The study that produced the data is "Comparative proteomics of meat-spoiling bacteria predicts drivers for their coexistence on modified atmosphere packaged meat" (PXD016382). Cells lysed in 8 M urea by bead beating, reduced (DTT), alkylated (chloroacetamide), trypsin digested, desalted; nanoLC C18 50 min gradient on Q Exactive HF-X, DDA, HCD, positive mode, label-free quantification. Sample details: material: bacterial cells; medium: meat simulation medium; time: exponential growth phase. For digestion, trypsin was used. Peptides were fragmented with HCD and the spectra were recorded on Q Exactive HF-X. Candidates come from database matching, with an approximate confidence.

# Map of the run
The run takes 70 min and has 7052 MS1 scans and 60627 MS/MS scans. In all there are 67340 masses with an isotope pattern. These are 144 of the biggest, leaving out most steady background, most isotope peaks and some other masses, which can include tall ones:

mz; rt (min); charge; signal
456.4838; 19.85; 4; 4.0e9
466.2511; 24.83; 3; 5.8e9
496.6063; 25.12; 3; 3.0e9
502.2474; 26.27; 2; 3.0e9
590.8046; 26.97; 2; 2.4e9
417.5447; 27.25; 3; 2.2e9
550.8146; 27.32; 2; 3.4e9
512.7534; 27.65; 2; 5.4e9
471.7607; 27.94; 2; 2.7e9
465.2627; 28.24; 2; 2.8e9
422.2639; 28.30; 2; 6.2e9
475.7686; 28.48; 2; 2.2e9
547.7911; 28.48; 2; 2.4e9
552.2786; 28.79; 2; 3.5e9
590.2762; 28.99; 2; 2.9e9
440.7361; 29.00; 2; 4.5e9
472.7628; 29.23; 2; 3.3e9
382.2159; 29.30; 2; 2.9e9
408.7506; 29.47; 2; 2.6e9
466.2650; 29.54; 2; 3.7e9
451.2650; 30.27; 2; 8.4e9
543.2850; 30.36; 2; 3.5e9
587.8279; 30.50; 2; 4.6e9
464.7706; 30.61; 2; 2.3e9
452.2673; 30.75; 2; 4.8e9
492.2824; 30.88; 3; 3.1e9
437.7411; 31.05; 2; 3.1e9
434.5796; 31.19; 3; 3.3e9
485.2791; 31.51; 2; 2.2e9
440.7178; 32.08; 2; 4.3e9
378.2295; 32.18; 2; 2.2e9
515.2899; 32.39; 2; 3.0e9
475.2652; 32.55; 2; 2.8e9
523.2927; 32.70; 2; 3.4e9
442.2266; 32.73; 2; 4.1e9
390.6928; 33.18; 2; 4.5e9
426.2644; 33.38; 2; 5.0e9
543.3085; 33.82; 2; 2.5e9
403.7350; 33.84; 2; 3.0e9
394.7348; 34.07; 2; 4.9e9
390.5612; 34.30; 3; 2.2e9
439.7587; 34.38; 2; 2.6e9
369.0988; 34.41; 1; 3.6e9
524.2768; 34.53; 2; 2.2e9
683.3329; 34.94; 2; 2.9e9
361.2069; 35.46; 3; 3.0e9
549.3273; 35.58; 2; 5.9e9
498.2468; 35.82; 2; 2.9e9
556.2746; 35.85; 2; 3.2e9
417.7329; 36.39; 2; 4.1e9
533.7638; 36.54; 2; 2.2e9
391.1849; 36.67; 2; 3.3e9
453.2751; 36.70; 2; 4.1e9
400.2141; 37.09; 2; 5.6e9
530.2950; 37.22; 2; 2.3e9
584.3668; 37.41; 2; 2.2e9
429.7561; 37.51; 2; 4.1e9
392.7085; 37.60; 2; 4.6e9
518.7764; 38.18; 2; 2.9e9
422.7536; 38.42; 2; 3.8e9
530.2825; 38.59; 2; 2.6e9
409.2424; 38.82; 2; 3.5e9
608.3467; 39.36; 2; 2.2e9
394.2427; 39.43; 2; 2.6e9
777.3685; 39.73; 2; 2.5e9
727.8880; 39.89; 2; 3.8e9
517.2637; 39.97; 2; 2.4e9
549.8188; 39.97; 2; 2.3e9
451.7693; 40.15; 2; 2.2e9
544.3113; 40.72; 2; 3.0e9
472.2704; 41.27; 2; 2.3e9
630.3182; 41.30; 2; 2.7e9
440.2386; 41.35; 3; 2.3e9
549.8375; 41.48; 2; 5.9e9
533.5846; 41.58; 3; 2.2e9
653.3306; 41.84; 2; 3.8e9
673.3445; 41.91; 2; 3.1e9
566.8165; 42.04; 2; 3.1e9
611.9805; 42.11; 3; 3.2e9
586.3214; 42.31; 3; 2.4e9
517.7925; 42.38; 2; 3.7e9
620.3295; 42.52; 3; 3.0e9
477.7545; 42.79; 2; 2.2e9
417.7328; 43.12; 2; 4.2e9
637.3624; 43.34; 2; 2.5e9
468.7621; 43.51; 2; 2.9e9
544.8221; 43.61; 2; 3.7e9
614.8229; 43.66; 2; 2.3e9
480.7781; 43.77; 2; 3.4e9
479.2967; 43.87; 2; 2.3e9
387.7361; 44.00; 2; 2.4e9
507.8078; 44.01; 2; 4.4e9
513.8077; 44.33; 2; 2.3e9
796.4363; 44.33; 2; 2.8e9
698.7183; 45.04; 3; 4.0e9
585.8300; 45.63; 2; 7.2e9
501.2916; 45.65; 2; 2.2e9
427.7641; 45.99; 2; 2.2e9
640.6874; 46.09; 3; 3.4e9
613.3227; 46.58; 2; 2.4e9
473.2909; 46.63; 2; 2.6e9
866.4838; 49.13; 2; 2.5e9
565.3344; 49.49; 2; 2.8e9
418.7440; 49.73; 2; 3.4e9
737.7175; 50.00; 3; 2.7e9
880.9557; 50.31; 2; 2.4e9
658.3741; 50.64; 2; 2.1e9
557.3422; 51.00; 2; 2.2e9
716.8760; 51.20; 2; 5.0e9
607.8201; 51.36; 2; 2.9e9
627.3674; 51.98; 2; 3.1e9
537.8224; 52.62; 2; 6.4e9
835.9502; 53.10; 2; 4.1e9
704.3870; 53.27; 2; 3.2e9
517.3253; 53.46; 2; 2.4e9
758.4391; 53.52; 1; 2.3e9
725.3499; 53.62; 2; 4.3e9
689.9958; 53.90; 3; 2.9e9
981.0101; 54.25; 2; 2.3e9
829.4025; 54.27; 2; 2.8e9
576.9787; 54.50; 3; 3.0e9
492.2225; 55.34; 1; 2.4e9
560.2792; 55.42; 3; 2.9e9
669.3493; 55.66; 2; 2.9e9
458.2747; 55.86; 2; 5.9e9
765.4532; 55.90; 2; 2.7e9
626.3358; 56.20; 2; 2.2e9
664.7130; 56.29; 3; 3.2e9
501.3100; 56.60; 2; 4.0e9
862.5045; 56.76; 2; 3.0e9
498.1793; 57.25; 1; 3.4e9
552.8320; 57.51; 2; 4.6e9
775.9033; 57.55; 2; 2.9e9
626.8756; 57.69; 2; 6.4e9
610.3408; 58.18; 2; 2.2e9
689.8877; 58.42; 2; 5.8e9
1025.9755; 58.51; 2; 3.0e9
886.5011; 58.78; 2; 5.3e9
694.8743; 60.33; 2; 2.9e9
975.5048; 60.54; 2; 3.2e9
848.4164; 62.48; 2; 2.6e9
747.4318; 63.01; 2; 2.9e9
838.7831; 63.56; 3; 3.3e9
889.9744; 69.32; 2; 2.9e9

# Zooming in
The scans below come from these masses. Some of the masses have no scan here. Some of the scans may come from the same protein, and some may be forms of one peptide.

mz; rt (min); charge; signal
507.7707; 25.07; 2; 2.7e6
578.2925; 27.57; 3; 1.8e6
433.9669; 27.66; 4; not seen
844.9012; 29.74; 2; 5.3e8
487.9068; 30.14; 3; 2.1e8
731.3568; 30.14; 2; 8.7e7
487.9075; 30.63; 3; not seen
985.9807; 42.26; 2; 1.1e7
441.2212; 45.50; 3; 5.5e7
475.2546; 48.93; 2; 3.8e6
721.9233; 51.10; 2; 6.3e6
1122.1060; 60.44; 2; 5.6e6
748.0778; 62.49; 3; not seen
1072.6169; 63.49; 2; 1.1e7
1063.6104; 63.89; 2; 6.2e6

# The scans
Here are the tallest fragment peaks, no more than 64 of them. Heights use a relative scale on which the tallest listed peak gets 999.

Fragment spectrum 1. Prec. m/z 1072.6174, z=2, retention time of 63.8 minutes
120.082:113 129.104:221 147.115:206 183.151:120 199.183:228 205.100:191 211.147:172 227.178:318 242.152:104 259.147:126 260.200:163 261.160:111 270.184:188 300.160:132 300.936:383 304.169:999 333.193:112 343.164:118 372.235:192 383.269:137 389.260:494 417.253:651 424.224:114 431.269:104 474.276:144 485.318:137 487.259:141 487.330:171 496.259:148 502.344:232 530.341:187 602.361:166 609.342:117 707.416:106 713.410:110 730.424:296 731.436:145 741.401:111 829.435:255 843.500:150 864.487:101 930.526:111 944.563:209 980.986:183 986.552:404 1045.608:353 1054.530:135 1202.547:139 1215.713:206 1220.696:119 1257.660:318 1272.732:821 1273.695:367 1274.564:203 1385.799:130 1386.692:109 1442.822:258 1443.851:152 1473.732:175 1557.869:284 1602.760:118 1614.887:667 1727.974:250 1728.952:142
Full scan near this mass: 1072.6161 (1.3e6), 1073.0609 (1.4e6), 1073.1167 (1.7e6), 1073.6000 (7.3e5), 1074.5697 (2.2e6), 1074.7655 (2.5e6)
Shortlist:
1. FGVILGN[+0.9840]GIGGLTTIQDQVIK - 99%
Protein: 3-oxoacyl-[acyl-carrier-protein] synthase 2 (fabF, A0AB35FXD6)
What each peak is: [(304.169, "b3"), (1272.732, "y12"), (1614.887, "y16"), (417.253, "b4"), (389.260, "a4"), (986.552, "b11"), (1045.608, "y9"), (227.178, "internal IL"), (730.424, "y6"), (1557.869, "y15"), (1442.822, "y14"), (1727.974, "y17"), (502.344, "a5"), (199.183, "internal IL-CO"), (129.104, "y1-H2O"), (944.563, "y8"), (147.115, "y1"), (1215.713, "y11"), (205.100, "b2"), (270.184, "internal GVI"), (530.341, "b5"), (487.330, "y4"), (602.361, "y5"), (260.200, "y2"), (843.500, "y7"), (383.269, "internal GVIL"), (1385.799, "y13"), (343.164, "internal DQV"), (120.082, "immonium F"), (741.401, "b8-H2O"), (713.410, "y14-NH3++"), (242.152, "internal IQ"), (864.487, "y17++")]

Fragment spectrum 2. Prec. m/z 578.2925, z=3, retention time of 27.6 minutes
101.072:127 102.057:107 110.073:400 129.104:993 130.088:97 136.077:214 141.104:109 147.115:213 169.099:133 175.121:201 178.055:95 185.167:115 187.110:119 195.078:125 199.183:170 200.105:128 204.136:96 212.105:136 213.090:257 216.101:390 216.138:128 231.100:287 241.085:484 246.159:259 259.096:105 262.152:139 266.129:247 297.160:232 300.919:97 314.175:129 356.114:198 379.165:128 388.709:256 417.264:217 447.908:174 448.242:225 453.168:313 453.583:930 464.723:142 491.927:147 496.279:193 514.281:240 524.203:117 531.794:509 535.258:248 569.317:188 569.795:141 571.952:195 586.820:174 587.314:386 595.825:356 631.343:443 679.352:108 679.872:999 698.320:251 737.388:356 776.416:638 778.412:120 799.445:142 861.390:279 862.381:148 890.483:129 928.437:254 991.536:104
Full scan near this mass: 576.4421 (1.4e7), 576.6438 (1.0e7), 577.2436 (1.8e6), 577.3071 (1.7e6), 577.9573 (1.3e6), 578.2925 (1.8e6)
Shortlist:
1. EEDPAQASKPFDKNR with an M+1 precursor - 99%
Protein: 3-oxoacyl-[acyl-carrier-protein] synthase 2 (fabF, A0AB35FXD6)
What each peak is: [(679.872, "y12++"), (453.583, "y12+++"), (776.416, "y6"), (531.794, "y9++"), (241.085, "b2-H2O"), (631.343, "y11++"), (587.314, "y10-NH3++"), (595.825, "y10++"), (737.388, "y13++"), (453.168, "b4-H2O"), (231.100, "a2"), (213.090, "internal DP"), (388.709, "y6++"), (514.281, "y4-H2O"), (297.160, "internal PAQ"), (417.264, "y3"), (175.121, "y1"), (356.114, "b3-H2O"), (571.952, "p-H2O+++"), (496.279, "y8++"), (586.820, "y10-H2O++"), (491.927, "y13+++"), (169.099, "internal PA"), (200.105, "internal AQ"), (216.138, "internal SK"), (101.072, "immonium Q"), (524.203, "b5-H2O"), (141.104, "internal PA-CO"), (679.352, "y5"), (102.057, "a1"), (259.096, "b2"), (991.536, "y8")]

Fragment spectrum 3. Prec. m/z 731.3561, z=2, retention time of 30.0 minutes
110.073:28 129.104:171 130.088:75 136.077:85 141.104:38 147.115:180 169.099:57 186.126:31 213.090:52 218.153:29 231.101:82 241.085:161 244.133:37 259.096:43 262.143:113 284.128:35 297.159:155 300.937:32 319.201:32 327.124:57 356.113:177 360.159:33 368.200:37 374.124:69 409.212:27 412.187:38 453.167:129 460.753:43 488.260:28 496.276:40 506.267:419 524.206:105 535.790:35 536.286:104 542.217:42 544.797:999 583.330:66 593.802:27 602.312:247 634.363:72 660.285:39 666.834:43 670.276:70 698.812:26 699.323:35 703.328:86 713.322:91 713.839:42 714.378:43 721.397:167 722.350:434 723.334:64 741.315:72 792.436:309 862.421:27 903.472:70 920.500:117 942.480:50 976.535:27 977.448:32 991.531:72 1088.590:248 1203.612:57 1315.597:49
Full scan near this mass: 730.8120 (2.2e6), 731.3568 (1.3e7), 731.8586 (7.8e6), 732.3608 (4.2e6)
Shortlist:
1. EEDPAQASKPFDK - 99%
Protein: 3-oxoacyl-[acyl-carrier-protein] synthase 2 (fabF, A0AB35FXD6)
What each peak is: [(544.797, "y10++"), (722.350, "p-H2O++"), (506.267, "y4"), (792.436, "y7"), (1088.590, "y10"), (602.312, "y11++"), (147.115, "y1"), (356.113, "b3-H2O"), (129.104, "y1-H2O"), (721.397, "y6"), (241.085, "b2-H2O"), (297.159, "internal PAQ"), (453.167, "b4-H2O"), (920.500, "y8"), (262.143, "y2"), (524.206, "b5-H2O"), (536.286, "y10-NH3++"), (713.322, "a7"), (231.101, "a2"), (130.088, "y1-NH3"), (741.315, "b7"), (991.531, "y9"), (634.363, "y5"), (903.472, "y8-NH3"), (670.276, "b6"), (374.124, "b3"), (583.330, "internal PAQASK"), (169.099, "internal PA"), (1203.612, "y11"), (213.090, "internal DP"), (1315.597, "b12"), (666.834, "y12++"), (259.096, "b2"), (460.753, "y8++"), (542.217, "b5"), (496.276, "y9++"), (412.187, "internal DPAQ"), (141.104, "internal PA-CO"), (368.200, "internal PAQA"), (244.133, "y2-H2O"), (535.790, "y10-H2O++"), (284.128, "internal DPA"), (360.159, "internal PFD"), (488.260, "y4-H2O"), (593.802, "y11-NH3++"), (409.212, "y3")]

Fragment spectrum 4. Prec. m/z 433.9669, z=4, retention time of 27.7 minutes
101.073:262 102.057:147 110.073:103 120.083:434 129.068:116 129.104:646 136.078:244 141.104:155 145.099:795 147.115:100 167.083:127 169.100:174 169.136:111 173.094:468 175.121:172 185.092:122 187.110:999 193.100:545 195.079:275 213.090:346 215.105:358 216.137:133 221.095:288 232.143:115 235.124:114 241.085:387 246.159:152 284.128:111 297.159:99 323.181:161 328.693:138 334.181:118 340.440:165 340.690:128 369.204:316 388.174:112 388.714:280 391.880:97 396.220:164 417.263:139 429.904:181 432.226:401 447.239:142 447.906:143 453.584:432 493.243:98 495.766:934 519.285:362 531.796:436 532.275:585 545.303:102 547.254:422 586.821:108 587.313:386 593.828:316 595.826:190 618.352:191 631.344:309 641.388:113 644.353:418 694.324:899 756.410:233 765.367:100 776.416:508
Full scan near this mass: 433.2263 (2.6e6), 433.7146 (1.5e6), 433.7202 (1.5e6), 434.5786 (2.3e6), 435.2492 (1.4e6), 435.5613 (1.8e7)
Shortlist:
1. EEDPAQASKPFDKNR with an M+1 precursor - 99%
Protein: 3-oxoacyl-[acyl-carrier-protein] synthase 2 (fabF, A0AB35FXD6)
What each peak is: [(776.416, "y6"), (531.796, "y9++"), (120.083, "immonium F"), (453.584, "y12+++"), (241.085, "b2-H2O"), (587.313, "y10-NH3++"), (631.344, "y11++"), (388.714, "y6++"), (101.073, "immonium Q"), (595.826, "y10++"), (175.121, "y1"), (340.440, "y12++++"), (102.057, "a1"), (417.263, "y3"), (340.690, "y12++++ M+1"), (284.128, "internal DPA"), (586.821, "y10-H2O++"), (297.159, "internal PAQ")]

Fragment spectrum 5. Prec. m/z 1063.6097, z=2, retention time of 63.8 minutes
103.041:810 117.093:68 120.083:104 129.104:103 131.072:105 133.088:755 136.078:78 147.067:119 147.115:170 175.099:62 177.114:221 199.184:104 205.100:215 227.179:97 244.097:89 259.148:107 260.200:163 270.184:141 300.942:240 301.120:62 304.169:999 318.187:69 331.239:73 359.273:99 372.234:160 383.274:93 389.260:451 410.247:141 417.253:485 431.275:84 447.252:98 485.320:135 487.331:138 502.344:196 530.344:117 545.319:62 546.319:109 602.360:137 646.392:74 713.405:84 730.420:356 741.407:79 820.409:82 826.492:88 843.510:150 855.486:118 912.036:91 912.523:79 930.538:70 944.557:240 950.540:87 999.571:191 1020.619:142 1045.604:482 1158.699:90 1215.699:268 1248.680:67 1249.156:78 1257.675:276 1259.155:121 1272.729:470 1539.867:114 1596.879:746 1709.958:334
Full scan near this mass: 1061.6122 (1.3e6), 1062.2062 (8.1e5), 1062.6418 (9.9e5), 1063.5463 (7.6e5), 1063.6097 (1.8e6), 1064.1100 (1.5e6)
Compared with scan 1, this peptide measures about 18.02 Da lighter. The peaks in common include scan 1's y4, y5, y6, y7, y8, y9, y11 and y12. Moved by the same mass, divided by the ion's charge: that scan's y15 to 1539.867, y16 to 1596.879, y17 to 1709.958, y17++ to 855.486.
Shortlist:
1. FGVILGN[-17.0265]GIGGLTTIQDQVIK - 75%
Protein: 3-oxoacyl-[acyl-carrier-protein] synthase 2 (fabF, A0AB35FXD6), if the peptide is right
What each peak is: [(304.169, "b3"), (1596.879, "y16"), (417.253, "b4"), (1045.604, "y9"), (1272.729, "y12"), (389.260, "a4"), (730.420, "y6"), (1709.958, "y17"), (1215.699, "y11"), (944.557, "y8"), (205.100, "b2"), (502.344, "a5"), (147.115, "y1"), (260.200, "y2"), (843.510, "y7"), (270.184, "internal GVI"), (487.331, "y4"), (602.360, "y5"), (855.486, "y17++"), (530.344, "b5"), (1539.867, "y15"), (120.083, "immonium F"), (199.184, "internal IL-CO"), (129.104, "y1-H2O"), (359.273, "y3"), (227.179, "internal IL"), (383.274, "internal GVIL"), (912.036, "y18++"), (1158.699, "y10"), (244.097, "internal QD"), (826.492, "y7-NH3"), (950.540, "b11-H2O"), (713.405, "y14-NH3++"), (741.407, "b8")]

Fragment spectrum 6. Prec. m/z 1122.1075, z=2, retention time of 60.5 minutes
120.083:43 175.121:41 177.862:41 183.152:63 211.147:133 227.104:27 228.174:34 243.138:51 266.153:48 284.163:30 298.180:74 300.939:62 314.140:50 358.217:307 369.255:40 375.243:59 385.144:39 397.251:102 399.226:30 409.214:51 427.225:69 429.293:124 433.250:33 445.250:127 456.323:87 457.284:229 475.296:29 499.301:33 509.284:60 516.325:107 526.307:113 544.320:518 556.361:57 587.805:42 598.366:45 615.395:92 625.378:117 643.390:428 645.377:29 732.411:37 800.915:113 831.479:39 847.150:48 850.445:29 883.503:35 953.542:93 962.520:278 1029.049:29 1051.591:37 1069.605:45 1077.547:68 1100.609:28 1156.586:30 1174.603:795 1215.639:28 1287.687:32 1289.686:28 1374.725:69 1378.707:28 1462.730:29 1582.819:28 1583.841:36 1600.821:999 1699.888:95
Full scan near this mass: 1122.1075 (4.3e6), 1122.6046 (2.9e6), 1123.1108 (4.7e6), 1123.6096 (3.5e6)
Shortlist:
1. VSPLFVPESIPN[+0.9840]MVSGNVSLR - 99%
Protein: 3-oxoacyl-[acyl-carrier-protein] synthase 2 (fabF, A0AB35FXD6)
What each peak is: [(1600.821, "y15"), (1174.603, "y11"), (544.320, "b5"), (643.390, "b6"), (358.217, "y3-NH3"), (962.520, "y9"), (457.284, "y4-NH3"), (211.147, "internal PL"), (445.250, "internal SPLF"), (625.378, "b6-H2O"), (800.915, "y15++"), (526.307, "b5-H2O"), (516.325, "a5"), (397.251, "b4"), (1699.888, "y16"), (615.395, "a6"), (298.180, "internal SPL"), (427.225, "internal PESI"), (1374.725, "y13"), (1077.547, "y10"), (183.152, "internal PL-CO"), (375.243, "y3"), (314.140, "internal PES"), (266.153, "b3-H2O"), (1069.605, "b10"), (120.083, "immonium F"), (587.805, "y11++"), (175.121, "y1"), (369.255, "a4"), (831.479, "y8"), (1051.591, "b10-H2O"), (732.411, "y7"), (1287.687, "y12"), (284.163, "b3"), (1156.586, "y11-H2O"), (1029.049, "y19++"), (645.377, "y6"), (850.445, "y16++"), (1582.819, "y15-H2O"), (227.104, "internal PE")]

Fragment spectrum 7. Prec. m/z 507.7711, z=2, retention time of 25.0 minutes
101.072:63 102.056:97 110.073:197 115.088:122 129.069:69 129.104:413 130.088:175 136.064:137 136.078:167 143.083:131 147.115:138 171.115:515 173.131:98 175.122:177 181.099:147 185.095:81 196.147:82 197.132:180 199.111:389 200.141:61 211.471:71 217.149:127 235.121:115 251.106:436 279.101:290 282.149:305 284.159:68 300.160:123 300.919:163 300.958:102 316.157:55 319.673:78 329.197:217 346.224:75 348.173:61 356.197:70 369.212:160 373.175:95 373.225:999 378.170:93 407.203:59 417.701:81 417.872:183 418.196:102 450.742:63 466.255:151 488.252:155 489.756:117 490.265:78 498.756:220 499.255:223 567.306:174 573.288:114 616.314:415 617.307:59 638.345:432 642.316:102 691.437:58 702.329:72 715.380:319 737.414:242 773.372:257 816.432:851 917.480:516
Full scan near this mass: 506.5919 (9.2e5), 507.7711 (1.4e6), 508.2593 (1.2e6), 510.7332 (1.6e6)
Shortlist:
1. PTTVQDPTR - 99%
Protein: 3-oxoacyl-[acyl-carrier-protein] synthase 2 (fabF, A0AB35FXD6)
What each peak is: [(373.225, "y3"), (816.432, "y7"), (917.480, "y8"), (171.115, "a2"), (616.314, "y5"), (199.111, "b2"), (715.380, "y6"), (282.149, "b3-H2O"), (499.255, "p-NH3++"), (175.122, "y1"), (488.252, "y4"), (181.099, "b2-H2O"), (300.160, "b3"), (642.316, "b6"), (356.197, "y3-NH3"), (101.072, "immonium Q")]

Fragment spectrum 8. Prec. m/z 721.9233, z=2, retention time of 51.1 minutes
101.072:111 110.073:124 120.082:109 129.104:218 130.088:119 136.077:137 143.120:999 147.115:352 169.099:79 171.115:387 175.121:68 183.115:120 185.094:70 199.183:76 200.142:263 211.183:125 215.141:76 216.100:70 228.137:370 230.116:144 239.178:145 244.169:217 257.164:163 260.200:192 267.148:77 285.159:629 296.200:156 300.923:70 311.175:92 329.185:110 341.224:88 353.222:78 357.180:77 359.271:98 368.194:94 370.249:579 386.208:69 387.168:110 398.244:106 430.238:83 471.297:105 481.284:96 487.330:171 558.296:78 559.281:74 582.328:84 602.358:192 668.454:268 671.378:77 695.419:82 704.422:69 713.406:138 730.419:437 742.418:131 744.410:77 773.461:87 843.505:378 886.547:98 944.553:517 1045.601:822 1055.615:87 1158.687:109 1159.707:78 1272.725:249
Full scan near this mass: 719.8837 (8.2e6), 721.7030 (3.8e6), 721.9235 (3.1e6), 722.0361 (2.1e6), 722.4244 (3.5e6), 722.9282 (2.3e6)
Relative to scan 1, the neutral mass is about 701.39 Da lighter. Recurring here: that scan's y2, y4, y5, y6, y7, y8, y9 and y12. Shifted by that mass: that scan's b11 to 285.159 (b4 here).
Shortlist:
1. GIGGLTTIQDQVIK - 99%
Protein: 3-oxoacyl-[acyl-carrier-protein] synthase 2 (fabF, A0AB35FXD6)
What each peak is: [(143.120, "a2"), (1045.601, "y9"), (285.159, "b4"), (370.249, "a5"), (944.553, "y8"), (730.419, "y6"), (171.115, "b2"), (843.505, "y7"), (228.137, "b3"), (147.115, "y1"), (200.142, "a3"), (1272.725, "y12"), (129.104, "y1-H2O"), (602.358, "y5"), (260.200, "y2"), (487.330, "y4"), (257.164, "a4"), (713.406, "p-NH3++"), (130.088, "y1-NH3"), (101.072, "immonium Q"), (329.185, "internal GGLT"), (1158.687, "y10"), (398.244, "b5"), (359.271, "y3"), (481.284, "b6-H2O"), (341.224, "internal QVI"), (582.328, "b7-H2O"), (695.419, "b8-H2O"), (357.180, "internal IQD"), (267.148, "b4-H2O"), (215.141, "internal LT")]

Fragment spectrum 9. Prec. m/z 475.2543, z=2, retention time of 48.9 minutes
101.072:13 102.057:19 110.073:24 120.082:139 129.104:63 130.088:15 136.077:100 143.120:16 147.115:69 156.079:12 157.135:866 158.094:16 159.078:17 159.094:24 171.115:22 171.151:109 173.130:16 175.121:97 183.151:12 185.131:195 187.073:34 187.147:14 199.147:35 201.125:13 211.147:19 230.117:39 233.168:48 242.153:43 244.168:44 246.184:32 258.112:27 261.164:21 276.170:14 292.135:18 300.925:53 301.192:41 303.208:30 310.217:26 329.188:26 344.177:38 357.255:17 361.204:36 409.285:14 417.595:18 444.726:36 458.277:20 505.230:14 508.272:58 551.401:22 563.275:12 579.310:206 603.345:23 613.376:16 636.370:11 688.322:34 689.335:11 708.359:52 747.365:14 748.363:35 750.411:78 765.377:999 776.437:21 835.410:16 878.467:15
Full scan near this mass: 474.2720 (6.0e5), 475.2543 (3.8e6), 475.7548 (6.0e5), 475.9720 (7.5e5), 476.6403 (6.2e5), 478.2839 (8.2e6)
Shortlist:
1. AIGEAFWR - 99%
Protein: 3-oxoacyl-[acyl-carrier-protein] synthase 2 (fabF, A0AB35FXD6)
What each peak is: [(765.377, "y6"), (157.135, "a2"), (579.310, "y4"), (185.131, "b2"), (120.082, "immonium F"), (175.121, "y1"), (508.272, "y3"), (708.359, "y5"), (242.153, "b3"), (344.177, "y2-NH3"), (361.204, "y2"), (187.073, "internal GE"), (258.112, "internal GEA"), (159.094, "immonium W"), (171.115, "internal IG"), (102.057, "immonium E"), (159.078, "internal GE-CO"), (158.094, "y1-NH3"), (143.120, "internal IG-CO"), (878.467, "y7"), (747.365, "y6-H2O")]

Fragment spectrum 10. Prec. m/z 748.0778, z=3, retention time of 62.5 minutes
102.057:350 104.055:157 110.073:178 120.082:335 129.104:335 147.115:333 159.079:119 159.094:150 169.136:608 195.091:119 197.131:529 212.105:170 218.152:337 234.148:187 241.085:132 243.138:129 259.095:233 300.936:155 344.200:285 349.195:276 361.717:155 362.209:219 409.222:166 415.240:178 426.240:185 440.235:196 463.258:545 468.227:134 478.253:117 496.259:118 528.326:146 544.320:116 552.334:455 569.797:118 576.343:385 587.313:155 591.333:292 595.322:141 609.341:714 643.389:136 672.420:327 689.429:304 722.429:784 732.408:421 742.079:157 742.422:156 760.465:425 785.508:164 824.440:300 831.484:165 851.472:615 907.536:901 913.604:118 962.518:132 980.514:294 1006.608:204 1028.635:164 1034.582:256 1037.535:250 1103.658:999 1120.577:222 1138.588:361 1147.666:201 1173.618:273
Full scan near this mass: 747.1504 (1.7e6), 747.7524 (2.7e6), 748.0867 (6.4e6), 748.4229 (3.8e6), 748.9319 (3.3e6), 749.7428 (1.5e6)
Against scan 6, this peptide measures about 0.99 Da lighter. Shared peaks include scan 6's b5, b6, y7, y8 and y9. Shifted by that mass, divided by the ion's charge: scan 6's y11 to 1173.618, y11++ to 587.313.
Shortlist:
1. VSPLFVPESIPNMVSGNVSLR - 90%
Protein: 3-oxoacyl-[acyl-carrier-protein] synthase 2 (fabF, A0AB35FXD6)
What each peak is: [(722.429, "b7-H2O"), (851.472, "b8-H2O"), (732.408, "y7"), (102.057, "immonium E"), (120.082, "immonium F"), (1173.618, "y11"), (831.484, "y8"), (742.079, "p-H2O+++"), (104.055, "immonium M"), (587.313, "y11++"), (643.389, "b6"), (962.518, "y9"), (544.320, "b5")]

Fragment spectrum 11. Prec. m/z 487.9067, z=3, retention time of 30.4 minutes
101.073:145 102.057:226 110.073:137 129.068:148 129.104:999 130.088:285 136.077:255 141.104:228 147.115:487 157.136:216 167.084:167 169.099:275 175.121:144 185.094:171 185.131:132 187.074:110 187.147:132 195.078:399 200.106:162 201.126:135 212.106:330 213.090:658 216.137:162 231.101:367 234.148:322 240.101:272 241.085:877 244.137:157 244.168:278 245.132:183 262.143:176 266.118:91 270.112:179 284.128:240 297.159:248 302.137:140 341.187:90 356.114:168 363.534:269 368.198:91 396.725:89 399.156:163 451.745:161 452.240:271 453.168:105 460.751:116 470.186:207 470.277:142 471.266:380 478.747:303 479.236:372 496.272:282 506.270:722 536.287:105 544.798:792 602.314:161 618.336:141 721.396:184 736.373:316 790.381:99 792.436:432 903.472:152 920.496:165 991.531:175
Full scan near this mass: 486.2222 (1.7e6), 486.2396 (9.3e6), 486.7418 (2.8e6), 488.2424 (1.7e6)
Same neutral mass as scan 3, in a different charge state and at about the same time. The peaks in common include scan 3's y6, y7, y8, y8++, y9, y9++, y10++ and y11++.
Shortlist:
1. EEDPAQASKPFDK - 99%
Protein: 3-oxoacyl-[acyl-carrier-protein] synthase 2 (fabF, A0AB35FXD6)
What each peak is: [(129.104, "y1-H2O"), (241.085, "b2-H2O"), (544.798, "y10++"), (506.270, "y4"), (147.115, "y1"), (792.436, "y7"), (231.101, "a2"), (130.088, "y1-NH3"), (496.272, "y9++"), (452.240, "y8-NH3++"), (363.534, "y10+++"), (297.159, "internal PAQ"), (284.128, "internal DPA"), (102.057, "a1"), (721.396, "y6"), (262.143, "y2"), (991.531, "y9"), (356.114, "b3-H2O"), (920.496, "y8"), (451.745, "y8-H2O++"), (602.314, "y11++"), (903.472, "y8-NH3"), (101.073, "immonium Q"), (460.751, "y8++"), (453.168, "b4-H2O"), (536.287, "y10-NH3++"), (368.198, "internal PAQA"), (396.725, "y7++")]

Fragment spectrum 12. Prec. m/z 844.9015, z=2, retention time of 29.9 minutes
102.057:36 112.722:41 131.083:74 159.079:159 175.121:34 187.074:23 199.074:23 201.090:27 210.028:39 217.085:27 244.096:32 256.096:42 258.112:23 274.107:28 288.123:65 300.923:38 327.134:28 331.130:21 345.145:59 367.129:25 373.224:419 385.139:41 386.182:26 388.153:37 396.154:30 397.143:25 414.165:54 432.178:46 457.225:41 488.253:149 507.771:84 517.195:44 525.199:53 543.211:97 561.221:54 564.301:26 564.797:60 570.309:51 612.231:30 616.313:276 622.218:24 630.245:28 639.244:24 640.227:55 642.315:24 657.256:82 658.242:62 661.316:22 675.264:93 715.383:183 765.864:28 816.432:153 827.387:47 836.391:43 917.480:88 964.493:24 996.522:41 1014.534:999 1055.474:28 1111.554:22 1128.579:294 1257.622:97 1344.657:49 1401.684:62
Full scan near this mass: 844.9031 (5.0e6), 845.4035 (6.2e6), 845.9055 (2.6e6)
Relative to scan 7, this peptide measures about 674.26 Da heavier. The peaks in common include that scan's y1, y3, y4, y5, y6, y7 and y8.
Shortlist:
1. SAEGSENPTTVQDPTR - 99%
Protein: 3-oxoacyl-[acyl-carrier-protein] synthase 2 (fabF, A0AB35FXD6)
What each peak is: [(1014.534, "y9"), (373.224, "y3"), (1128.579, "y10"), (616.313, "y5"), (715.383, "y6"), (159.079, "b2"), (816.432, "y7"), (488.253, "y4"), (1257.622, "y11"), (543.211, "b6-H2O"), (675.264, "b7"), (917.480, "y8"), (507.771, "y9++"), (657.256, "b7-H2O"), (131.083, "a2"), (288.123, "b3"), (658.242, "b7-NH3"), (1401.684, "y13"), (564.797, "y10++"), (345.145, "b4"), (414.165, "b5-H2O"), (561.221, "b6"), (1344.657, "y12"), (432.178, "b5"), (836.391, "p-NH3++"), (256.096, "internal EGS-H2O"), (996.522, "y9-H2O"), (388.153, "internal GSEN"), (102.057, "immonium E"), (175.121, "y1"), (244.096, "internal EN"), (274.107, "internal EGS"), (327.134, "b4-H2O"), (1055.474, "b11-H2O"), (765.864, "y14++"), (201.090, "internal AE"), (217.085, "internal SE"), (642.315, "internal PTTVQD"), (258.112, "internal AEG"), (199.074, "internal SE-H2O"), (187.074, "internal EG"), (1111.554, "y10-NH3"), (331.130, "internal SEN")]

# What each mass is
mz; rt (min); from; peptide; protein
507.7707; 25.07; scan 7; PTTVQDPTR; fabF
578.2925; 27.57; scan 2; EEDPAQASKPFDKNR with an M+1 precursor; fabF
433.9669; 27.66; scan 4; EEDPAQASKPFDKNR with an M+1 precursor; fabF
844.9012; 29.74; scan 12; SAEGSENPTTVQDPTR; fabF
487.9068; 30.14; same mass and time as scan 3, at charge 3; EEDPAQASKPFDK; fabF
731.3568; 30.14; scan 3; EEDPAQASKPFDK; fabF
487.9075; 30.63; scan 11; EEDPAQASKPFDK; fabF
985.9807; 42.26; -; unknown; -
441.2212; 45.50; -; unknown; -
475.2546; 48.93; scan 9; AIGEAFWR; fabF
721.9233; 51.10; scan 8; GIGGLTTIQDQVIK; fabF
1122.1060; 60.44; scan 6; VSPLFVPESIPN[+0.9840]MVSGNVSLR; fabF
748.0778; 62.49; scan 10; VSPLFVPESIPNMVSGNVSLR; fabF
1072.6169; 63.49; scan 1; FGVILGN[+0.9840]GIGGLTTIQDQVIK; fabF
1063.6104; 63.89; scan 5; FGVILGN[-17.0265]GIGGLTTIQDQVIK (uncertain); fabF, if the peptide is right

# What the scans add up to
- Scans 1, 2, 3, 4, 6, 7, 8, 9, 10, 11 and 12: 8 peptides of 3-oxoacyl-[acyl-carrier-protein] synthase 2 (fabF, A0AB35FXD6). These scans cover residues 91-127, 136-156, 176-183 and 218-232 of its 420 residues. Scan 5 may belong here too.